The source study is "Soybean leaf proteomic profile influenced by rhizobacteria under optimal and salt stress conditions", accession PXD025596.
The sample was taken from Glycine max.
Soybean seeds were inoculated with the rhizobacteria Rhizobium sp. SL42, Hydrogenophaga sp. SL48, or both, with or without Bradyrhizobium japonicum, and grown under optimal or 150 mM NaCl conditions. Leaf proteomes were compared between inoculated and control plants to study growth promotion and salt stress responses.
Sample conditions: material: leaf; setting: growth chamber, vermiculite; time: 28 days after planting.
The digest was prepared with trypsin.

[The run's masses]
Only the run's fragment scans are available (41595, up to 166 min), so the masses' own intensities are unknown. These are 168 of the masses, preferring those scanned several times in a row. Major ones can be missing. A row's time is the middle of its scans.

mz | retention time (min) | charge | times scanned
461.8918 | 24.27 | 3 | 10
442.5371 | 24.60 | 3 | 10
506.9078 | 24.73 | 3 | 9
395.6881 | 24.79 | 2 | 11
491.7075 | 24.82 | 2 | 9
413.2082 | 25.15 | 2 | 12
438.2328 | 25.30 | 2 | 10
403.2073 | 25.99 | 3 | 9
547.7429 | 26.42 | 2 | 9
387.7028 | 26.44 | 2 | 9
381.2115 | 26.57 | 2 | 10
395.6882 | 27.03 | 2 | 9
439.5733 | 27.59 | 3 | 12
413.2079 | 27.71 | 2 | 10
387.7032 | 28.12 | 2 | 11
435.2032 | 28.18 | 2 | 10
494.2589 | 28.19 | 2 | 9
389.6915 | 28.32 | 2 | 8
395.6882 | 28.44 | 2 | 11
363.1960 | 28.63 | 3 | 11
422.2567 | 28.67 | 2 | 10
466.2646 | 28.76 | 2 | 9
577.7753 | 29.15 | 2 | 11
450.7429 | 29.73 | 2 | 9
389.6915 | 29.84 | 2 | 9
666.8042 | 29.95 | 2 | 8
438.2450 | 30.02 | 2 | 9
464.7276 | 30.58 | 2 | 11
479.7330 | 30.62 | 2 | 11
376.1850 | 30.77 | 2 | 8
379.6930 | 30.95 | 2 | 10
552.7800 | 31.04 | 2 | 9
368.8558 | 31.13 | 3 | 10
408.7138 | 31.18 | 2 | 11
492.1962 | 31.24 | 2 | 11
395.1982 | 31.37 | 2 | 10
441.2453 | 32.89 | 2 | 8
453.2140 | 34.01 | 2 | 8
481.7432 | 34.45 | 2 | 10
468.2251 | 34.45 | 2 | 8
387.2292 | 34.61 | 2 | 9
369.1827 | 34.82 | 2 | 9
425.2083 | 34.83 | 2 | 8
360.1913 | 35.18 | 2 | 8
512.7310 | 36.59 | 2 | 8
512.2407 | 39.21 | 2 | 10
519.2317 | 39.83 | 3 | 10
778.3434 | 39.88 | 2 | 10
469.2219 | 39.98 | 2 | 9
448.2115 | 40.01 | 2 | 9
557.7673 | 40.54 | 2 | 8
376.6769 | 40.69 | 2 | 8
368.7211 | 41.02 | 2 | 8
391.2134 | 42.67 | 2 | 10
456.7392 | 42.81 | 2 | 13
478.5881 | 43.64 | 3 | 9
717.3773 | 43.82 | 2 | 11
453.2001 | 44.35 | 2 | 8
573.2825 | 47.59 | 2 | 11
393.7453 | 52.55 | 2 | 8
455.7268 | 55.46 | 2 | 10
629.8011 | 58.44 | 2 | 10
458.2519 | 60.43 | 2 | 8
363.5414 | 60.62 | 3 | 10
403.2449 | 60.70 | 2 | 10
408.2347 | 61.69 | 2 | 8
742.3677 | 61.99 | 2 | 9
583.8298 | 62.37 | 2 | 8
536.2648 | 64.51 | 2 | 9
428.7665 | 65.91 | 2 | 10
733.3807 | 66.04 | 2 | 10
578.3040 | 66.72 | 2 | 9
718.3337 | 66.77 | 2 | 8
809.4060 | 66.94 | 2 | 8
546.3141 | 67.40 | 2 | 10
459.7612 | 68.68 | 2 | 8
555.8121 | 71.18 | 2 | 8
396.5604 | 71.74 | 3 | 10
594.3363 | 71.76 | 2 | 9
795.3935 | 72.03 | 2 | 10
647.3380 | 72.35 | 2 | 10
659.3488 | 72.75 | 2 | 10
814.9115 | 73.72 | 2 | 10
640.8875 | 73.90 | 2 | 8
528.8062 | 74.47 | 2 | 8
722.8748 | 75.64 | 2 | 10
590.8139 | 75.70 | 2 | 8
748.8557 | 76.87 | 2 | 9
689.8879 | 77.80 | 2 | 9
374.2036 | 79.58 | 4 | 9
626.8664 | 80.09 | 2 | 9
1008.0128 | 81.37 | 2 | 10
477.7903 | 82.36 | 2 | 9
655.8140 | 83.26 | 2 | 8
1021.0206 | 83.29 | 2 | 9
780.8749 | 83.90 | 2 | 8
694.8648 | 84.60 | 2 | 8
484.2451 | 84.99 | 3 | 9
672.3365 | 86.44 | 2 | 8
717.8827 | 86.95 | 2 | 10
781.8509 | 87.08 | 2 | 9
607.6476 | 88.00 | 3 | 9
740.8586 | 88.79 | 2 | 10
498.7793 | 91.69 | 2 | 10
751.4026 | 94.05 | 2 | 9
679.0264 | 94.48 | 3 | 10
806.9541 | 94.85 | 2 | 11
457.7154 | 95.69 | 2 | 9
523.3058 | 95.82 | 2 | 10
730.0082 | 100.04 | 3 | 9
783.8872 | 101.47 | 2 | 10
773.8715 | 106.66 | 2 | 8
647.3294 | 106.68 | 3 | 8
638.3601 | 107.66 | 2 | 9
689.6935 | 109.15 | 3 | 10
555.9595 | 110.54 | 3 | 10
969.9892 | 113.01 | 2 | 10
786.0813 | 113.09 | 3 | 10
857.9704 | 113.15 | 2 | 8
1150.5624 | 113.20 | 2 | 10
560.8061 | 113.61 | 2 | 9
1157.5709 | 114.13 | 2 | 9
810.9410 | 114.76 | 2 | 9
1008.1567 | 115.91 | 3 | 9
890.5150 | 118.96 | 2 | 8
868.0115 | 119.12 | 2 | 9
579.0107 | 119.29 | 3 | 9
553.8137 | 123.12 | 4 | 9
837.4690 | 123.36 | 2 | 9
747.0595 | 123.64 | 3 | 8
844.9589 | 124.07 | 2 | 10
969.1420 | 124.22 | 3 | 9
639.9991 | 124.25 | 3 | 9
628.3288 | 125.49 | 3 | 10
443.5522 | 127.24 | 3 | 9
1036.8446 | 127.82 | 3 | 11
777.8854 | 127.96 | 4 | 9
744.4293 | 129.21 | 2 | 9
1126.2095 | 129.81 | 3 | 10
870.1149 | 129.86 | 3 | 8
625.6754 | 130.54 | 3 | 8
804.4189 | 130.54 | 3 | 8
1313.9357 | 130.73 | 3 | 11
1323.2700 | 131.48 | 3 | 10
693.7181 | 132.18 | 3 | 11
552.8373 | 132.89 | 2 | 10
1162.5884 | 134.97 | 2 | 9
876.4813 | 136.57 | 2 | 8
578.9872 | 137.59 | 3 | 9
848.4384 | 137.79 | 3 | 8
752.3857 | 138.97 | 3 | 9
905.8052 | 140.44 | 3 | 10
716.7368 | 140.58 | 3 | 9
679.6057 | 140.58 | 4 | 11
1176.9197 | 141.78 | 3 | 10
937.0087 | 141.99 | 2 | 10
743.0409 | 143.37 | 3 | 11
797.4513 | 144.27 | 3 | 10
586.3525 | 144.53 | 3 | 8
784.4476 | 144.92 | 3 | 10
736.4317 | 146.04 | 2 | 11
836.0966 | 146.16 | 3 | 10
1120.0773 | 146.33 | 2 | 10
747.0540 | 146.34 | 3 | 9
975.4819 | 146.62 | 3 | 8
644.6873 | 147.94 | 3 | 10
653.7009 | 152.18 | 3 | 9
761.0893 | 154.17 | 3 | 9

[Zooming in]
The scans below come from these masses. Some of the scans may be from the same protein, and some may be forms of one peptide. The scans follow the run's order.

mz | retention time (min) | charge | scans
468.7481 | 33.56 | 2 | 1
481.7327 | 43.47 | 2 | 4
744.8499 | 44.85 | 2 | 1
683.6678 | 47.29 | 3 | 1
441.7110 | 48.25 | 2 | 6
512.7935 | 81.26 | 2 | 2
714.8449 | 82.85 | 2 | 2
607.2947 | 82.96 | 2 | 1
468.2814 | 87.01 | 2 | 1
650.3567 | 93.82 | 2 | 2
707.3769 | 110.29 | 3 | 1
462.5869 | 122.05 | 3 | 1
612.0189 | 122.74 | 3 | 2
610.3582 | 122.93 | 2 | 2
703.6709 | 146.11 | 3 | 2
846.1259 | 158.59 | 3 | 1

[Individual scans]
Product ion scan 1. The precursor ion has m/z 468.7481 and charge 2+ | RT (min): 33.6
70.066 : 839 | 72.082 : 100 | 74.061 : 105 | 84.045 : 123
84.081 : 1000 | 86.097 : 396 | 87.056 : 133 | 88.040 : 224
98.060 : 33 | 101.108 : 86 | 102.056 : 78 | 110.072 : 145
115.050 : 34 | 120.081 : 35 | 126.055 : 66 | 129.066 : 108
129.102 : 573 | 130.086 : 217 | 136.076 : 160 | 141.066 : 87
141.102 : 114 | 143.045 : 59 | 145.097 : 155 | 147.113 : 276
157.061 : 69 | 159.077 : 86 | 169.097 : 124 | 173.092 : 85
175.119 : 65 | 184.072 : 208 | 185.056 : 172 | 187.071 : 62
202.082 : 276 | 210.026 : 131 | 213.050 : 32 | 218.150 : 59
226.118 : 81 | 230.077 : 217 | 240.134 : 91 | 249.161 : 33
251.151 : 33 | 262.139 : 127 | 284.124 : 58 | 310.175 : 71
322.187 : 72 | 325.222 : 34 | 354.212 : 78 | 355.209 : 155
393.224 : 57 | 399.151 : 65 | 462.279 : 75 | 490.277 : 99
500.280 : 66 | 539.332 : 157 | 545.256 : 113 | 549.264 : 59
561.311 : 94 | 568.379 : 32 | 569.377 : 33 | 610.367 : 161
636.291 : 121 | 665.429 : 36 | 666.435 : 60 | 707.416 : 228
Interpreted peaks:
70.066	imm P
84.081	imm K-NH3
86.097	imm L/I
87.056	a1
88.040	imm D
101.108	imm K
110.072	imm H
129.102	y1-H2O
130.086	y1-NH3
147.113	y1
202.082	a2
213.050	b2-NH3
218.150	y2
230.077	b2
240.134	int. PAA
284.124	int. DPA
322.187	int. ALH
354.212	y7²⁺
355.209	y3
393.224	int. AALH
490.277	int. PAALH
539.332	y5
561.311	int. PAALHA
610.367	y6
707.416	y7
Matches:
- NDPAALHAK | 99%

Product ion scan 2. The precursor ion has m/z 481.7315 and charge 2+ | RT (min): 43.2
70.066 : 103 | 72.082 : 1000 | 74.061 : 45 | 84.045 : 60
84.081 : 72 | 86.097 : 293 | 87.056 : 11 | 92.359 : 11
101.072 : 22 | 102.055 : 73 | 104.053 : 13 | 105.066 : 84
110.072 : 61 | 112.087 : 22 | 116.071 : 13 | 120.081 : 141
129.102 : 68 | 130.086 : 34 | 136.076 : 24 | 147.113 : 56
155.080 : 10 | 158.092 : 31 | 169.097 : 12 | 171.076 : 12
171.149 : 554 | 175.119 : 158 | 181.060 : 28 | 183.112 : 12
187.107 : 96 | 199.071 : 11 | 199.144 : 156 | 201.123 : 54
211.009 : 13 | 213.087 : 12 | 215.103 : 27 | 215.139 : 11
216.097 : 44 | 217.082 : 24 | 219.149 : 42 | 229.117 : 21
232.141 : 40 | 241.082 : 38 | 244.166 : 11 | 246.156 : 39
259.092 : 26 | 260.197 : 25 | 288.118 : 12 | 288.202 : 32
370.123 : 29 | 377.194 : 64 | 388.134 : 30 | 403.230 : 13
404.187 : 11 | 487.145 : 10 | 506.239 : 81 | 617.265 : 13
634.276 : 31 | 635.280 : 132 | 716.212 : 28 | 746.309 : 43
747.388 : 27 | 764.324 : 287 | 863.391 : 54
Interpreted peaks:
72.082	imm V
84.045	imm E-H2O
102.055	imm E
104.053	imm M
112.087	imm R-NH3
158.092	y1-NH3
171.149	a2
175.119	y1
199.144	b2
201.123	int. VE-CO
229.117	int. VE
241.082	int. EE-H2O
246.156	y2
259.092	int. EE
370.123	int. EEE-H2O
377.194	y3
388.134	int. EEE
506.239	y4
617.265	y5-H2O
635.280	y5
746.309	y6-H2O
764.324	y6
863.391	y7
Matches:
- VVEEEMAR | 90%

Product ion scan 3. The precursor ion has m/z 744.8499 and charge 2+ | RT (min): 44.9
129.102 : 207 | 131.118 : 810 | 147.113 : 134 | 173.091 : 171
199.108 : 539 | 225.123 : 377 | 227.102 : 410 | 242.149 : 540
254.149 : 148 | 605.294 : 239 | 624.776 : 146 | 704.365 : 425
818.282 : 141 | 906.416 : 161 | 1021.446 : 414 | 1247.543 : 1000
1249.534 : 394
Interpreted peaks:
199.108	int. PE-CO
225.123	b2-NH3
227.102	int. PE
242.149	b2
605.294	y5
704.365	y6
906.416	y8
1021.446	y9
1247.543	y11
Matches:
- LQPEDSDVSQQSR | 90%

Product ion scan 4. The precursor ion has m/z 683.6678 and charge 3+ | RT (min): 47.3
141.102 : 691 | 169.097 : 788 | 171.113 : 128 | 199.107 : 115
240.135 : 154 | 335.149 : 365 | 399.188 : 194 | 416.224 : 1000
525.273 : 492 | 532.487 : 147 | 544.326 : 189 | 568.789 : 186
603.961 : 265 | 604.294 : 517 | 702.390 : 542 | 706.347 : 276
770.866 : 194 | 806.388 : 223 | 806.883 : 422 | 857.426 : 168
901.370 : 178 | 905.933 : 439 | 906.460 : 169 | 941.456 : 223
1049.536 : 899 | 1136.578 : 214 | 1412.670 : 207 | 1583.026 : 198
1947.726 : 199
Interpreted peaks:
141.102	a2
169.097	b2
171.113	int. PT-CO
199.107	int. PT
240.135	b3
399.188	int. PTAE
416.224	y4
525.273	y10²⁺
544.326	y5
568.789	y11²⁺
603.961	y18³⁺
604.294	y18³⁺ iso1
702.390	y7
706.347	y14²⁺
770.866	y15²⁺
806.388	y16²⁺
806.883	y16²⁺ iso1
1049.536	y10
1136.578	y11
Matches:
- APAPTAESSTSPSYGTKPGSR | 99%

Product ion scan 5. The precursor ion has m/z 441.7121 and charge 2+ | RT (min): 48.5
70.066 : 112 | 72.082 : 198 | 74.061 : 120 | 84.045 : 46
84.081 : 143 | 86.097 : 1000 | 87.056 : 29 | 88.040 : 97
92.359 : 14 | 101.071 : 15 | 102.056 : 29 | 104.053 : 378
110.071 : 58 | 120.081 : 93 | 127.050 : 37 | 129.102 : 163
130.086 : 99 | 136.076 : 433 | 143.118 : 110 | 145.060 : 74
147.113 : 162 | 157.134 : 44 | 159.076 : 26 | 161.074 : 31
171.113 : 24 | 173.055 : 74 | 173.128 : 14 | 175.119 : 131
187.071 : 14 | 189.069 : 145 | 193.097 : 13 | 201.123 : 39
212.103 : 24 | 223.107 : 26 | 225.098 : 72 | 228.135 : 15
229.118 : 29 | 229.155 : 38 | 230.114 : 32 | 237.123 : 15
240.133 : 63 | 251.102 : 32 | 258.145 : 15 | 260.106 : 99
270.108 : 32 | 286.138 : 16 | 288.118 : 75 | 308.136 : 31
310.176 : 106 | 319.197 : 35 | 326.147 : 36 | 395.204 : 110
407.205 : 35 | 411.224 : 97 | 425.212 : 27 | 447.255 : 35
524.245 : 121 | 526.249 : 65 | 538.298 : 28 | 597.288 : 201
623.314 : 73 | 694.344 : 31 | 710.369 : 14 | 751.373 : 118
Interpreted peaks:
74.061	imm T
84.081	imm K-NH3
86.097	imm L/I
88.040	a1
129.102	y1-H2O
130.086	y1-NH3
136.076	imm Y
143.118	int. GL-CO
145.060	a2
147.113	y1
159.076	int. AD-CO
171.113	int. GL
173.055	b2
187.071	int. AD
258.145	a3
270.108	int. ADT-H2O
286.138	b3
288.118	int. ADT
310.176	y2
411.224	y3
526.249	y4
597.288	y5
710.369	y6
Matches:
- DGLADTYK | 99%

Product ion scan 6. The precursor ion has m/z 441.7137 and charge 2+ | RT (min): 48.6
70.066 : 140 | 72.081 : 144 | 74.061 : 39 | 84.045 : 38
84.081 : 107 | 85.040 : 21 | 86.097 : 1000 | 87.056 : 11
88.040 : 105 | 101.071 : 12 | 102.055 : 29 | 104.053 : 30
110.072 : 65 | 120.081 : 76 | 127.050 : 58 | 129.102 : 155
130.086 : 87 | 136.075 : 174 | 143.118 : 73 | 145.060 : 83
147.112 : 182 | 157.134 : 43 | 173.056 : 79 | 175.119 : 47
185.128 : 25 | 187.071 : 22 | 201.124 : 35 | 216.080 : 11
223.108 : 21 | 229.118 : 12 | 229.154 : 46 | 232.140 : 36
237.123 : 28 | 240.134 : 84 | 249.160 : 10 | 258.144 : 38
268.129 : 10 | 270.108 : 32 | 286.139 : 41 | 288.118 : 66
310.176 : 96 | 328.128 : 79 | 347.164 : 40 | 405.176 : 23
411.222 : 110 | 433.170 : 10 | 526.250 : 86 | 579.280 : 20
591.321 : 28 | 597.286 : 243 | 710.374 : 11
The same precursor as scan 5 and at about the same time. Shared peaks include that scan's b2, b3, y1, y2, y3, y4, y5 and y6.
Interpreted peaks:
74.061	imm T
84.081	imm K-NH3
86.097	imm L/I
88.040	a1
129.102	y1-H2O
130.086	y1-NH3
136.075	imm Y
145.060	a2
147.112	y1
157.134	int. LA-CO
173.056	b2
185.128	int. LA
187.071	int. AD
258.144	a3
268.129	b3-H2O
270.108	int. ADT-H2O
286.139	b3
288.118	int. ADT
310.176	y2
411.222	y3
526.250	y4
579.280	y5-H2O
597.286	y5
710.374	y6
Matches:
- DGLADTYK | 99%

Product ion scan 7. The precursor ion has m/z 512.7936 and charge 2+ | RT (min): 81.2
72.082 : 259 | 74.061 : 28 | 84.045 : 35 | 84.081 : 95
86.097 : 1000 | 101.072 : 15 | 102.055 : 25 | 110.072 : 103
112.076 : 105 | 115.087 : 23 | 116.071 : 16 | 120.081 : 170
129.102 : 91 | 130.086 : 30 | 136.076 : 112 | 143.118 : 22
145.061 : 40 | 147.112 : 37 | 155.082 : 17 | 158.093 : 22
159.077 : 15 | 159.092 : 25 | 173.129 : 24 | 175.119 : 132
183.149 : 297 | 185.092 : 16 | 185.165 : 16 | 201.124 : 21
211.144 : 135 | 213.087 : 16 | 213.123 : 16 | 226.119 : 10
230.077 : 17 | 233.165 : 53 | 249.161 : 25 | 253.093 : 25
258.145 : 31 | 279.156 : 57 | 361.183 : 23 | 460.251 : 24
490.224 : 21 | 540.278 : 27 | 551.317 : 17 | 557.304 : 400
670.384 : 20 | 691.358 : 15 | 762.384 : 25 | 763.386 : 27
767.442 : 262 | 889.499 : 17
Interpreted peaks:
72.082	imm V
84.045	imm E-H2O
86.097	imm L/I
102.055	imm E
145.061	b2
155.082	int. PG
158.093	y1-NH3
175.119	y1
183.149	int. LP-CO
211.144	int. LP
258.145	b3
279.156	y5²⁺
460.251	y4
540.278	y5-NH3
557.304	y5
670.384	y6
767.442	y7
Matches:
- SGLPLPGVER | 99%

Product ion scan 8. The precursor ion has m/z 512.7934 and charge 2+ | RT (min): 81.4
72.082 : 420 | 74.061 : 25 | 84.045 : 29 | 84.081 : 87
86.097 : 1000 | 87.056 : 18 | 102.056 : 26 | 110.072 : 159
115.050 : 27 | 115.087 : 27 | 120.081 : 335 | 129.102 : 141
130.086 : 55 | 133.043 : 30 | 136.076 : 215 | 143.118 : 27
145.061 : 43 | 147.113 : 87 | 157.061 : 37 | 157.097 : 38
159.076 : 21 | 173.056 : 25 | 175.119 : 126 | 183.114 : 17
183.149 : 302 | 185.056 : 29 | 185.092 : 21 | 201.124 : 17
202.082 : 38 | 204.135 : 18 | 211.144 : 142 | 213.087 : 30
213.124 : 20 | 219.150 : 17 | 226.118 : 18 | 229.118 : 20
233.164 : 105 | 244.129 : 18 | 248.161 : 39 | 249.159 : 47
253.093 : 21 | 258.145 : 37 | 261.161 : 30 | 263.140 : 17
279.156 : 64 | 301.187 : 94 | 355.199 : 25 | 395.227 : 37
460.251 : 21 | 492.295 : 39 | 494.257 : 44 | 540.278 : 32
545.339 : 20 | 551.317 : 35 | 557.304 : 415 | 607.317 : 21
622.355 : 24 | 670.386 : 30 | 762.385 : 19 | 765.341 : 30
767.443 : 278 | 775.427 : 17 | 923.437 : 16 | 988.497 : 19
The same precursor as scan 7 and at about the same time. The peaks in common include scan 7's b2, b3, y1, y4, y5, y5²⁺, y6 and y7.
Interpreted peaks:
72.082	imm V
84.045	imm E-H2O
86.097	imm L/I
102.056	imm E
129.102	int. GV-CO
145.061	b2
157.097	int. GV
175.119	y1
183.149	int. LP-CO
201.124	int. VE-CO
211.144	int. LP
229.118	int. VE
258.145	b3
279.156	y5²⁺
355.199	b4
460.251	y4
540.278	y5-NH3
557.304	y5
622.355	b7
670.386	y6
767.443	y7
Matches:
- SGLPLPGVER | 99%

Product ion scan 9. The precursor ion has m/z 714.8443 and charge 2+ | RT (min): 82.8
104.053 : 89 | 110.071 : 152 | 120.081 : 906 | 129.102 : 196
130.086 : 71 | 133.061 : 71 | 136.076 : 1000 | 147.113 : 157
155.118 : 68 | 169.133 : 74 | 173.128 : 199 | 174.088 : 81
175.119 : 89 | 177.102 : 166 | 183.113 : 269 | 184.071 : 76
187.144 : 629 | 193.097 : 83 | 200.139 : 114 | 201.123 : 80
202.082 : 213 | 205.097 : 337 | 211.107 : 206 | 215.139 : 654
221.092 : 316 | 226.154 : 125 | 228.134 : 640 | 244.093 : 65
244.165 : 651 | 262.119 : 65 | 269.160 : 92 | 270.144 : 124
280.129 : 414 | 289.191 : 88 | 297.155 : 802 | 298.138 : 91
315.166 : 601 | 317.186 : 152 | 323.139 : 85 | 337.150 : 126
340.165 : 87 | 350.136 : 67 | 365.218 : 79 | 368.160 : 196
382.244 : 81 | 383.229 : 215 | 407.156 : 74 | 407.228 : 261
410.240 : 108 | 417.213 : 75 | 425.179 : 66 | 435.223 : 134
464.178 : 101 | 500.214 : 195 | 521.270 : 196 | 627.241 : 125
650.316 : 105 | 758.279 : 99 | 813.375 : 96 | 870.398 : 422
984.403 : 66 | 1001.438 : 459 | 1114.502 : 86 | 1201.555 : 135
Interpreted peaks:
104.053	imm M
129.102	y1-H2O
130.086	y1-NH3
136.076	imm Y
147.113	y1
173.128	int. SI-CO
174.088	int. NS-CO
183.113	int. SI-H2O
184.071	int. NS-H2O
193.097	int. GY-CO
200.139	a2
201.123	int. SI
202.082	int. NS
211.107	b2-NH3
221.092	int. GY
226.154	y2-H2O
228.134	b2
244.093	int. EN
244.165	y2
297.155	b3-H2O
298.138	b3-NH3
315.166	b3
350.136	int. GYE
407.156	int. YEN
407.228	y3
410.240	b4-H2O
464.178	int. GYEN
521.270	y4
650.316	y5
813.375	y6
870.398	y7
984.403	y8-NH3
1001.438	y8
1201.555	y10
Matches:
- INSIMGYENYPK | 99%

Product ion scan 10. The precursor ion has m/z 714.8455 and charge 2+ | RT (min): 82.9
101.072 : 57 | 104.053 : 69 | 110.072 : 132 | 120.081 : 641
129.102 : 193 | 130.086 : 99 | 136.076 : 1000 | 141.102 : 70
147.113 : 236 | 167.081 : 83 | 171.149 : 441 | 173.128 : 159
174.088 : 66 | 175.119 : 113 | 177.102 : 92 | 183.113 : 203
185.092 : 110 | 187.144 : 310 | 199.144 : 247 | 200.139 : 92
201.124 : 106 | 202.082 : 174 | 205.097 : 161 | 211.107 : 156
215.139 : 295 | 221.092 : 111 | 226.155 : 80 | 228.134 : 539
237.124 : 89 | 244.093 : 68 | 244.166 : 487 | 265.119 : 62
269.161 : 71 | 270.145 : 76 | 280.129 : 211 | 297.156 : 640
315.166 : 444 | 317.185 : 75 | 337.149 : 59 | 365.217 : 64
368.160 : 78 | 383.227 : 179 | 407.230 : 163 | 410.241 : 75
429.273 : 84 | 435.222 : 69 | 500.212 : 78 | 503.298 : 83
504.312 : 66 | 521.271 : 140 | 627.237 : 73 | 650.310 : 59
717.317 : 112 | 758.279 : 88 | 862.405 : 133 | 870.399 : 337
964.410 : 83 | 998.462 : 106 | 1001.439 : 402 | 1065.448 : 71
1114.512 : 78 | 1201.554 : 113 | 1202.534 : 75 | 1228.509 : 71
The same precursor as scan 9 and at about the same time. The peaks in common include scan 9's y1, y2, y3, y4, y5, y7, y8 and y10.
Interpreted peaks:
104.053	imm M
129.102	y1-H2O
130.086	y1-NH3
136.076	imm Y
147.113	y1
173.128	int. SI-CO
174.088	int. NS-CO
183.113	int. SI-H2O
200.139	a2
201.124	int. SI
202.082	int. NS
211.107	b2-NH3
221.092	int. GY
226.155	y2-H2O
228.134	b2
244.093	int. EN
244.166	y2
297.156	b3-H2O
315.166	b3
407.230	y3
410.241	b4-H2O
521.271	y4
650.310	y5
870.399	y7
1001.439	y8
1201.554	y10
Matches:
- INSIMGYENYPK | 99%

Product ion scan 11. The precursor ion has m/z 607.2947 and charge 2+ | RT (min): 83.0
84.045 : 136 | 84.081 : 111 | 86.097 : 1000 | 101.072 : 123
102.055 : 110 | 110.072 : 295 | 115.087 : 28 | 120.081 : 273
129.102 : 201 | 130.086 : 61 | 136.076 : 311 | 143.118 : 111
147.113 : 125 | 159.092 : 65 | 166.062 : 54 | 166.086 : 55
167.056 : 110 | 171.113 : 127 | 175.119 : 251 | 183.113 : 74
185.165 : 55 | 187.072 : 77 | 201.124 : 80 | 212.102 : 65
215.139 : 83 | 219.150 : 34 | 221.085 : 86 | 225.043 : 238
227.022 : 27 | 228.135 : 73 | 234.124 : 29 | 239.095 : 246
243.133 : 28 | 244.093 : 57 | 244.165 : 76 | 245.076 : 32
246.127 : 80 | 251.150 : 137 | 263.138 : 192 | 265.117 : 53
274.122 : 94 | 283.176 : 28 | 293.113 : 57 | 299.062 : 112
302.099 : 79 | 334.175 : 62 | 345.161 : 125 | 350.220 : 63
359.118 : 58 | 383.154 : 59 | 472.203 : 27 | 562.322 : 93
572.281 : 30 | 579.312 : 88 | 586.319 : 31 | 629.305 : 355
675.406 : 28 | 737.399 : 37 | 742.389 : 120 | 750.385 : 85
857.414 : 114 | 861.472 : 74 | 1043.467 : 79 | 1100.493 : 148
Interpreted peaks:
84.045	imm E-H2O
86.097	imm L/I
102.055	imm E
120.081	imm F
136.076	imm Y
143.118	a2
171.113	b2
175.119	y1
187.072	int. GE
228.135	b3
244.093	int. GGE
245.076	int. ED
302.099	int. GED
334.175	int. IGY
359.118	int. GGED
472.203	b5
572.281	y4
629.305	y5
742.389	y6
857.414	y7
1043.467	y9
1100.493	y10
Matches:
- LGGEDIGYSFR | 99%

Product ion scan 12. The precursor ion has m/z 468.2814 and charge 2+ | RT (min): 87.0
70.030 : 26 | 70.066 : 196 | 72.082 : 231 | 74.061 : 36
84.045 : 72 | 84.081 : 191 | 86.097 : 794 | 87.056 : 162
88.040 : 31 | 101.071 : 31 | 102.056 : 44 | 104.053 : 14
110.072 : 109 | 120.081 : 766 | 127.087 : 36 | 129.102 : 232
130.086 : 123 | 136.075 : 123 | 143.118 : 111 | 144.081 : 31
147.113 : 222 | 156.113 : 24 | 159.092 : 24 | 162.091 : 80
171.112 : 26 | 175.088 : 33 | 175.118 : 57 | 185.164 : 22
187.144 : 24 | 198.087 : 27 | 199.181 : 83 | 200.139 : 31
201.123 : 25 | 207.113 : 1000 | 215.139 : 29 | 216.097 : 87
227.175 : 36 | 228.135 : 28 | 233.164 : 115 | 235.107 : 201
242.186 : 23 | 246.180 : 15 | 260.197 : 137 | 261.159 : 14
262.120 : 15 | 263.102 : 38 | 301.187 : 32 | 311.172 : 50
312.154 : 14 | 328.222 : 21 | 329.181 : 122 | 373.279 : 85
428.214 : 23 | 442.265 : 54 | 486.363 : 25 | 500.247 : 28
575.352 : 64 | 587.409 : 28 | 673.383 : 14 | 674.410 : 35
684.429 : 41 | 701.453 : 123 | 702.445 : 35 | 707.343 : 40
Interpreted peaks:
74.061	imm T
84.081	imm K-NH3
86.097	imm L/I
87.056	imm N
120.081	imm F
129.102	y1-H2O
130.086	y1-NH3
147.113	y1
187.144	int. TI-CO
198.087	int. NT-H2O
199.181	int. II-CO
207.113	a2
215.139	int. TI
216.097	int. NT
227.175	int. II
235.107	b2
242.186	y2-H2O
260.197	y2
262.120	int. FN
311.172	int. NTI-H2O
328.222	int. TII
329.181	int. NTI
373.279	y3
442.265	int. NTII
486.363	y4
587.409	y5
684.429	y6-NH3
701.453	y6
Matches:
- SFNTIILK | 99%

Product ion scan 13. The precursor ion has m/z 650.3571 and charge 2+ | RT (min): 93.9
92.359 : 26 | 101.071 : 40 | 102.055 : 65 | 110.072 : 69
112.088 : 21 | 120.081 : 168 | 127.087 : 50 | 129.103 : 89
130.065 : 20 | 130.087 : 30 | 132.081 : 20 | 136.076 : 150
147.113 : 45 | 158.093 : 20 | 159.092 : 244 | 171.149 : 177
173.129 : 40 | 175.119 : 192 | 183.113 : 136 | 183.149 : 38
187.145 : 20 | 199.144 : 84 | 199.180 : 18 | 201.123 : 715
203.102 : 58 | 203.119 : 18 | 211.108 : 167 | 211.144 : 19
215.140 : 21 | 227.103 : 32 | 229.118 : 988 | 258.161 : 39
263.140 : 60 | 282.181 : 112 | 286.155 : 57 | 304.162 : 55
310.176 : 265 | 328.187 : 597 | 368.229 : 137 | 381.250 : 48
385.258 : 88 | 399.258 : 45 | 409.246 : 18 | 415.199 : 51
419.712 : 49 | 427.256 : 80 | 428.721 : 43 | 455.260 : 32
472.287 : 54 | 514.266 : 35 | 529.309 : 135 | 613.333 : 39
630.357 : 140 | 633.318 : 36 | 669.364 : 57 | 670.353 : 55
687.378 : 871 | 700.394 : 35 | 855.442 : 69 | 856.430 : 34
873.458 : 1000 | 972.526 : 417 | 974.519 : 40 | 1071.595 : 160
Interpreted peaks:
102.055	a1
112.088	imm R-NH3
158.093	y1-NH3
159.092	imm W
171.149	int. VV-CO
175.119	y1
183.149	int. PL-CO
199.144	int. VV
201.123	a2
211.108	b2-H2O
211.144	int. PL
229.118	b2
258.161	int. VW-CO
286.155	int. VW
310.176	b3-H2O
328.187	b3
368.229	y3-NH3
385.258	y3
399.258	a4
409.246	b4-H2O
427.256	b4
428.721	y8-NH3²⁺
455.260	y4-NH3
472.287	y4
529.309	y5
613.333	b5
630.357	y6
669.364	y7-H2O
670.353	b6
687.378	y7
855.442	y8-H2O
856.430	y8-NH3
873.458	y8
972.526	y9
1071.595	y10
Matches:
- EVVVWGTGSPLR | 99%

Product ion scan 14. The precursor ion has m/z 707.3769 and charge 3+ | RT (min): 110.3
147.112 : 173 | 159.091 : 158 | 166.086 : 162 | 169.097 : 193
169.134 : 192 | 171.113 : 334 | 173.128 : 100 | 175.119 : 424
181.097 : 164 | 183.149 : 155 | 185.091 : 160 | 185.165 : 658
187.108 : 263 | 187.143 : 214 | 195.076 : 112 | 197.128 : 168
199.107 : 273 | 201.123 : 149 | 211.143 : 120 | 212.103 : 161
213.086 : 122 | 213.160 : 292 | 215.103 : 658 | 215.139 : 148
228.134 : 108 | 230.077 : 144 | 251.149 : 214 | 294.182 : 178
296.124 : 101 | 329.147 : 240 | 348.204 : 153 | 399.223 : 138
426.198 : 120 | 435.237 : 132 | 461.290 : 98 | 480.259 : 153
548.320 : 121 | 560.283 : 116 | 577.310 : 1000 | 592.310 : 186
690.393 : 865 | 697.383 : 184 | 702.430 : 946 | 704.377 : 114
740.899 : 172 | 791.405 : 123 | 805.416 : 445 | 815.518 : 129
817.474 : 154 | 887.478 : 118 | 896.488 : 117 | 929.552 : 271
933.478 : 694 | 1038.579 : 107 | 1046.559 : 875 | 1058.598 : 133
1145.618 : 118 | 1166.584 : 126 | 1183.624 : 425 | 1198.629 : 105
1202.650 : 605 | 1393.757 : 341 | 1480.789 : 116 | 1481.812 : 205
Interpreted peaks:
171.113	int. PT-CO
173.128	int. LS-CO
175.119	y1
181.097	int. PT-H2O
183.149	int. PI-CO
185.091	int. SP
187.108	a2
187.143	int. TL-CO
197.128	int. TL-H2O
199.107	int. PT
201.123	int. LS
211.143	int. PI
212.103	int. NP
215.103	b2
215.139	int. TL
230.077	int. DN
251.149	int. IH
329.147	b3
348.204	int. PIH
399.223	int. PTLS
426.198	b4
435.237	int. SPIH
461.290	int. PIHL
480.259	y4
560.283	y5-NH3
577.310	y5
592.310	y10²⁺
690.393	y6
697.383	y12²⁺
740.899	y13²⁺
805.416	y7
887.478	y16-H2O²⁺
896.488	y16²⁺
933.478	y8
1046.559	y9
1183.624	y10
1393.757	y12
1480.789	y13
Matches:
- VDNPTLSPIHLQDLPGFTR | 99%

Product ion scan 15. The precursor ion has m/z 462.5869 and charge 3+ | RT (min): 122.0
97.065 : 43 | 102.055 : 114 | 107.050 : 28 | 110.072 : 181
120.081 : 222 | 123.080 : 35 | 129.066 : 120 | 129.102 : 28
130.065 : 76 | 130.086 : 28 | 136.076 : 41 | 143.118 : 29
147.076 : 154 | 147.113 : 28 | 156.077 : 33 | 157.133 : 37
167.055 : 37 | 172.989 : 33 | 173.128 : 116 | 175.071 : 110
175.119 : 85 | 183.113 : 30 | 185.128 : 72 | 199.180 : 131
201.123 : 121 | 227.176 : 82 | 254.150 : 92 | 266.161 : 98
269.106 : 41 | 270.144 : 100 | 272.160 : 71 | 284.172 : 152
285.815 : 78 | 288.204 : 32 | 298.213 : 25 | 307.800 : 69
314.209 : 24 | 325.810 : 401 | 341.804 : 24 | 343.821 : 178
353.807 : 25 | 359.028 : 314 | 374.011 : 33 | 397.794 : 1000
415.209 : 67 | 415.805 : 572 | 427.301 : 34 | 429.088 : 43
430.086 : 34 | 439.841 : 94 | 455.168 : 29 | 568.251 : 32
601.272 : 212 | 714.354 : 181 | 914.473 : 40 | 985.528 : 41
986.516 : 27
Interpreted peaks:
102.055	imm E
110.072	imm H
129.102	y1-H2O
130.086	y1-NH3
147.076	a2
147.113	y1
175.071	b2
254.150	int. LAS-H2O
266.161	y2-H2O
270.144	b3-H2O
272.160	int. LAS
284.172	y2
298.213	int. LLA
314.209	int. SLL
415.209	y3
455.168	int. GEMH
601.272	y5
714.354	y6
914.473	y8
985.528	y9
Matches:
- SSLLASILGEMHK | 95%
- SSLIASILGEMHK | 5%

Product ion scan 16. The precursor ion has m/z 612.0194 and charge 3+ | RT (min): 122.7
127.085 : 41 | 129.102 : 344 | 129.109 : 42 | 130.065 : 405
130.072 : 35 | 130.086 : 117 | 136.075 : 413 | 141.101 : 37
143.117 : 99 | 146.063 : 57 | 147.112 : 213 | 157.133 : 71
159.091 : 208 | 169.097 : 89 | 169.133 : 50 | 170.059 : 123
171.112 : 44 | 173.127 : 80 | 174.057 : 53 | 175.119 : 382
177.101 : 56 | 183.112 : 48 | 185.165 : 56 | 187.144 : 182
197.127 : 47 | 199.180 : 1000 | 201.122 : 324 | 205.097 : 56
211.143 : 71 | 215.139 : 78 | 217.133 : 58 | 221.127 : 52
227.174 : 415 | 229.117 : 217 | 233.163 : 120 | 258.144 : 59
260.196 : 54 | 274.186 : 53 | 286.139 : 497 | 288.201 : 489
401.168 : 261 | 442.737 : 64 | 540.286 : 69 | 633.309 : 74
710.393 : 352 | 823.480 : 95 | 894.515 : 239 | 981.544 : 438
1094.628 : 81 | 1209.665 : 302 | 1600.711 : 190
Interpreted peaks:
143.117	int. GI-CO
171.112	int. GI
173.127	int. IS-CO
175.119	y1
183.112	int. IS-H2O
199.180	a2
201.122	int. IS
227.174	b2
229.117	int. ID
286.139	int. IDG
288.201	y2
401.168	int. DGID
540.286	y4
710.393	y6
823.480	y7
894.515	y8
981.544	y9
1094.628	y10
1209.665	y11
Matches:
- IIIDGIDISALGLHDLR | 99%

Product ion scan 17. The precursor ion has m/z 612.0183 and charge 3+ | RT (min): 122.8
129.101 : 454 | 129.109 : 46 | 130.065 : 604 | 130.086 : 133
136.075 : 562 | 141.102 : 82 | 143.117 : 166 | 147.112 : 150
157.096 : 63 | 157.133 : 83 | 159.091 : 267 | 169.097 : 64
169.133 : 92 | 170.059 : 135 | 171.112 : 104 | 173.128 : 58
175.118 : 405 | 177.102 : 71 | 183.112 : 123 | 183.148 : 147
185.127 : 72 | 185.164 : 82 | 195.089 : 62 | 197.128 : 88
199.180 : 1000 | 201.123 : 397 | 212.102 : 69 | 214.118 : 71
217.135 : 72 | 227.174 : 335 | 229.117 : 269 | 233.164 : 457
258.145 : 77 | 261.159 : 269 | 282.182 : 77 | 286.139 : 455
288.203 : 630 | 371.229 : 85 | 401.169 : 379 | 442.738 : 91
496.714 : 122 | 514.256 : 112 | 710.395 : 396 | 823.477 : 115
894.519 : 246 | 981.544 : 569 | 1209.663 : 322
The same precursor as scan 16 and at about the same time. Shared peaks include scan 16's b2, y1, y2, y6, y7, y8, y9 and y11.
Interpreted peaks:
175.118	y1
199.180	a2
227.174	b2
286.139	int. IDG
288.203	y2
401.169	int. DGID
710.395	y6
823.477	y7
894.519	y8
981.544	y9
1209.663	y11
Matches:
- IIIDGIDISALGLHDLR | 99%

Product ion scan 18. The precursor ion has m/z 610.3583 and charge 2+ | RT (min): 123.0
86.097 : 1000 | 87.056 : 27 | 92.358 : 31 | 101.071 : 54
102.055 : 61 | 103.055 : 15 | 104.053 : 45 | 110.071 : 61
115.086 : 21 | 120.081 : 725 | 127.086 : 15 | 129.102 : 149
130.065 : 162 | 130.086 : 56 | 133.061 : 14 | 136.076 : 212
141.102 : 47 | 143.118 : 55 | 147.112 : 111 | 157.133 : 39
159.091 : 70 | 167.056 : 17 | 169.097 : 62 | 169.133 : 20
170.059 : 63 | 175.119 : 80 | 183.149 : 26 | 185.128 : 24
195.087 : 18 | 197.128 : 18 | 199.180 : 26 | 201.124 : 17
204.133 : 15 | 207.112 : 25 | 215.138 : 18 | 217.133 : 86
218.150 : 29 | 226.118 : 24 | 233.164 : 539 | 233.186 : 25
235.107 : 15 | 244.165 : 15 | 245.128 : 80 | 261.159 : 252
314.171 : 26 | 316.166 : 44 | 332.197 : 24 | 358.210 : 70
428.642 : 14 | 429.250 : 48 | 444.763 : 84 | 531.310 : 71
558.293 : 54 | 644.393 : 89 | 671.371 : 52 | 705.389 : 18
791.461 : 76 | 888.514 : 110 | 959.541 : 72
Interpreted peaks:
86.097	imm L/I
102.055	imm E
120.081	imm F
129.102	y1-H2O
130.086	y1-NH3
141.102	int. AP-CO
147.112	y1
157.133	int. IA-CO
169.097	int. AP
185.128	int. IA
201.124	y2-NH3
217.133	int. PF-CO
218.150	y2
233.164	a2
245.128	int. PF
261.159	b2
314.171	int. LAE
316.166	int. APF
332.197	b3
358.210	int. PFL
429.250	b4
444.763	y8²⁺
531.310	y5
558.293	int. PFLAE
644.393	y6
671.371	int. PFLAEL
791.461	y7
888.514	y8
959.541	y9
Matches:
- FIAPFLAELAK | 90%
- FIAPILAEFAK | 10%

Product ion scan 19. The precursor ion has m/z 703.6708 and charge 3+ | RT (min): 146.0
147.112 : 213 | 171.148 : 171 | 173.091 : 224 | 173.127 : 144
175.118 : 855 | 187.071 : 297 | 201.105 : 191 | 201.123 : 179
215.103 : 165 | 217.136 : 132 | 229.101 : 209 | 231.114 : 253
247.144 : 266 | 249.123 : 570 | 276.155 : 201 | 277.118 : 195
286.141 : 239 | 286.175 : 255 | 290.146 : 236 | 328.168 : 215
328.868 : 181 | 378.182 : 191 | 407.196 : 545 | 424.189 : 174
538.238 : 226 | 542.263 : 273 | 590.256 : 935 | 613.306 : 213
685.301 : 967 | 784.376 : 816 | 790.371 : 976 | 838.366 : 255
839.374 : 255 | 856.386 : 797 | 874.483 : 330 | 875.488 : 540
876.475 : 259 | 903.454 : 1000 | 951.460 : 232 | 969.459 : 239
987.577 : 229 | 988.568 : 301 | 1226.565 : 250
Interpreted peaks:
147.112	y1
249.123	a2
276.155	y2
277.118	b2
286.141	int. DAV
378.182	int. VFM
407.196	y3
538.238	y4
685.301	y5
784.376	y6
838.366	b7-H2O
839.374	b7-H2O iso1
856.386	b7
951.460	b8-H2O
969.459	b8
1226.565	b11
Matches:
- EFLHVDDLADAVVFMMEK | 99%

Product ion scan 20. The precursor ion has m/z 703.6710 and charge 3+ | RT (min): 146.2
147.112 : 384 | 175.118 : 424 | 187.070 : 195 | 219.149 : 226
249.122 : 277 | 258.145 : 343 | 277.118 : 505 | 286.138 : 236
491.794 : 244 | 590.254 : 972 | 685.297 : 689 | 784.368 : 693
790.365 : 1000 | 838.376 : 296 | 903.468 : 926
The same precursor as scan 19 and at about the same time. Shared peaks include scan 19's b2, y1, y5 and y6.
Interpreted peaks:
147.112	y1
187.070	int. AD
249.122	a2
258.145	y2-H2O
277.118	b2
286.138	int. DAV
685.297	y5
784.368	y6
838.376	b7-H2O
Matches:
- EFLHVDDLADAVVFMMEK | 60%
- something unlisted | 40%

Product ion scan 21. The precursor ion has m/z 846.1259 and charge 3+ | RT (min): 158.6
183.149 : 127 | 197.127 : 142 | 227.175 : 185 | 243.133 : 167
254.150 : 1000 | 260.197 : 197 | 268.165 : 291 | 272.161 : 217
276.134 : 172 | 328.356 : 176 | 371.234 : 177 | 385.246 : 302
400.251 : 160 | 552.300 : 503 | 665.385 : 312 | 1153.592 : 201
Interpreted peaks:
227.175	int. LI
243.133	int. IE
254.150	b3-H2O
260.197	y2
268.165	int. PAV
272.161	b3
276.134	int. FQ
371.234	y3-H2O
385.246	b4
552.300	y4
665.385	y5
1153.592	y9
Matches:
- ATVLIETLPAVFQMDEILYELK | 90%

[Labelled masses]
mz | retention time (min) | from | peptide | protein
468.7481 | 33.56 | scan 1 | NDPAALHAK | EF-hand domain-containing protein (I1KWX1)
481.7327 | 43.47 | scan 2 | VVEEEMAR | Malate synthase (I1K089)
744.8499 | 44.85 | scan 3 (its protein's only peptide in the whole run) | LQPEDSDVSQQSR | Protein-lysine N-methyltransferase GLYMA_02G090500 (I1JDM5) (rests on one peptide)
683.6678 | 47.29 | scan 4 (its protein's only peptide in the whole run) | APAPTAESSTSPSYGTKPGSR | Uncharacterized protein (I1M1J3) (rests on one peptide)
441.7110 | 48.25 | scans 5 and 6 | DGLADTYK | GDP-L-fucose synthase (I1L759)
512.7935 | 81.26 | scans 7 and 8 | SGLPLPGVER | Cupin type-2 domain-containing protein (I1K0W7)
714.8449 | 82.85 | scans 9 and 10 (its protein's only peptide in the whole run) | INSIMGYENYPK | 50S ribosomal protein L21, chloroplastic (C6T3Z2) (rests on one peptide)
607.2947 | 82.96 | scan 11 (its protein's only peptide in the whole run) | LGGEDIGYSFR | Uncharacterized protein (I1NB45) (rests on one peptide)
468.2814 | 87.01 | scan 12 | SFNTIILK | EF-hand domain-containing protein (I1KWX1)
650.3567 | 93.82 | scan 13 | EVVVWGTGSPLR | GDP-L-fucose synthase (I1L759)
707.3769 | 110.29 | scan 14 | VDNPTLSPIHLQDLPGFTR | Cupin type-2 domain-containing protein (I1K0W7)
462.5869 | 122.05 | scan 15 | SSLLASILGEMHK | ABC-type xenobiotic transporter (I1L7W1)
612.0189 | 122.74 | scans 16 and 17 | IIIDGIDISALGLHDLR | ABC-type xenobiotic transporter (I1L7W1)
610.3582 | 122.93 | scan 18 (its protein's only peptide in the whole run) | FIAPFLAELAK | Thioredoxin domain-containing protein (C6SVM5) (rests on one peptide)
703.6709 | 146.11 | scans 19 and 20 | EFLHVDDLADAVVFMMEK | GDP-L-fucose synthase (I1L759)
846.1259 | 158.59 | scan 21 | ATVLIETLPAVFQMDEILYELK | Malate synthase (I1K089)

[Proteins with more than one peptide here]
- Scans 1 and 12: 2 peptides of EF-hand domain-containing protein (LOC100820628, I1KWX1). These scans cover residues 41-48 and 127-135 of its 229 residues.
- Scans 2 and 21: 2 peptides of Malate synthase (LOC100782820, I1K089). These scans cover residues 250-271 and 492-499 of its 556 residues.
- Scans 5, 6, 13 and 19: 3 peptides of GDP-L-fucose synthase (LOC100776301, I1L759). These scans cover residues 215-244 and 311-318 of its 326 residues. Scan 20 may belong here too.
- Scans 7, 8 and 14: 2 peptides of Cupin type-2 domain-containing protein (LOC100800098, I1K0W7). These scans cover residues 40-58 and 111-120 of its 294 residues.
- Scans 15, 16 and 17: 2 peptides of ABC-type xenobiotic transporter (LOC100793361, I1L7W1). These scans cover residues 678-690 and 1317-1333 of its 1501 residues.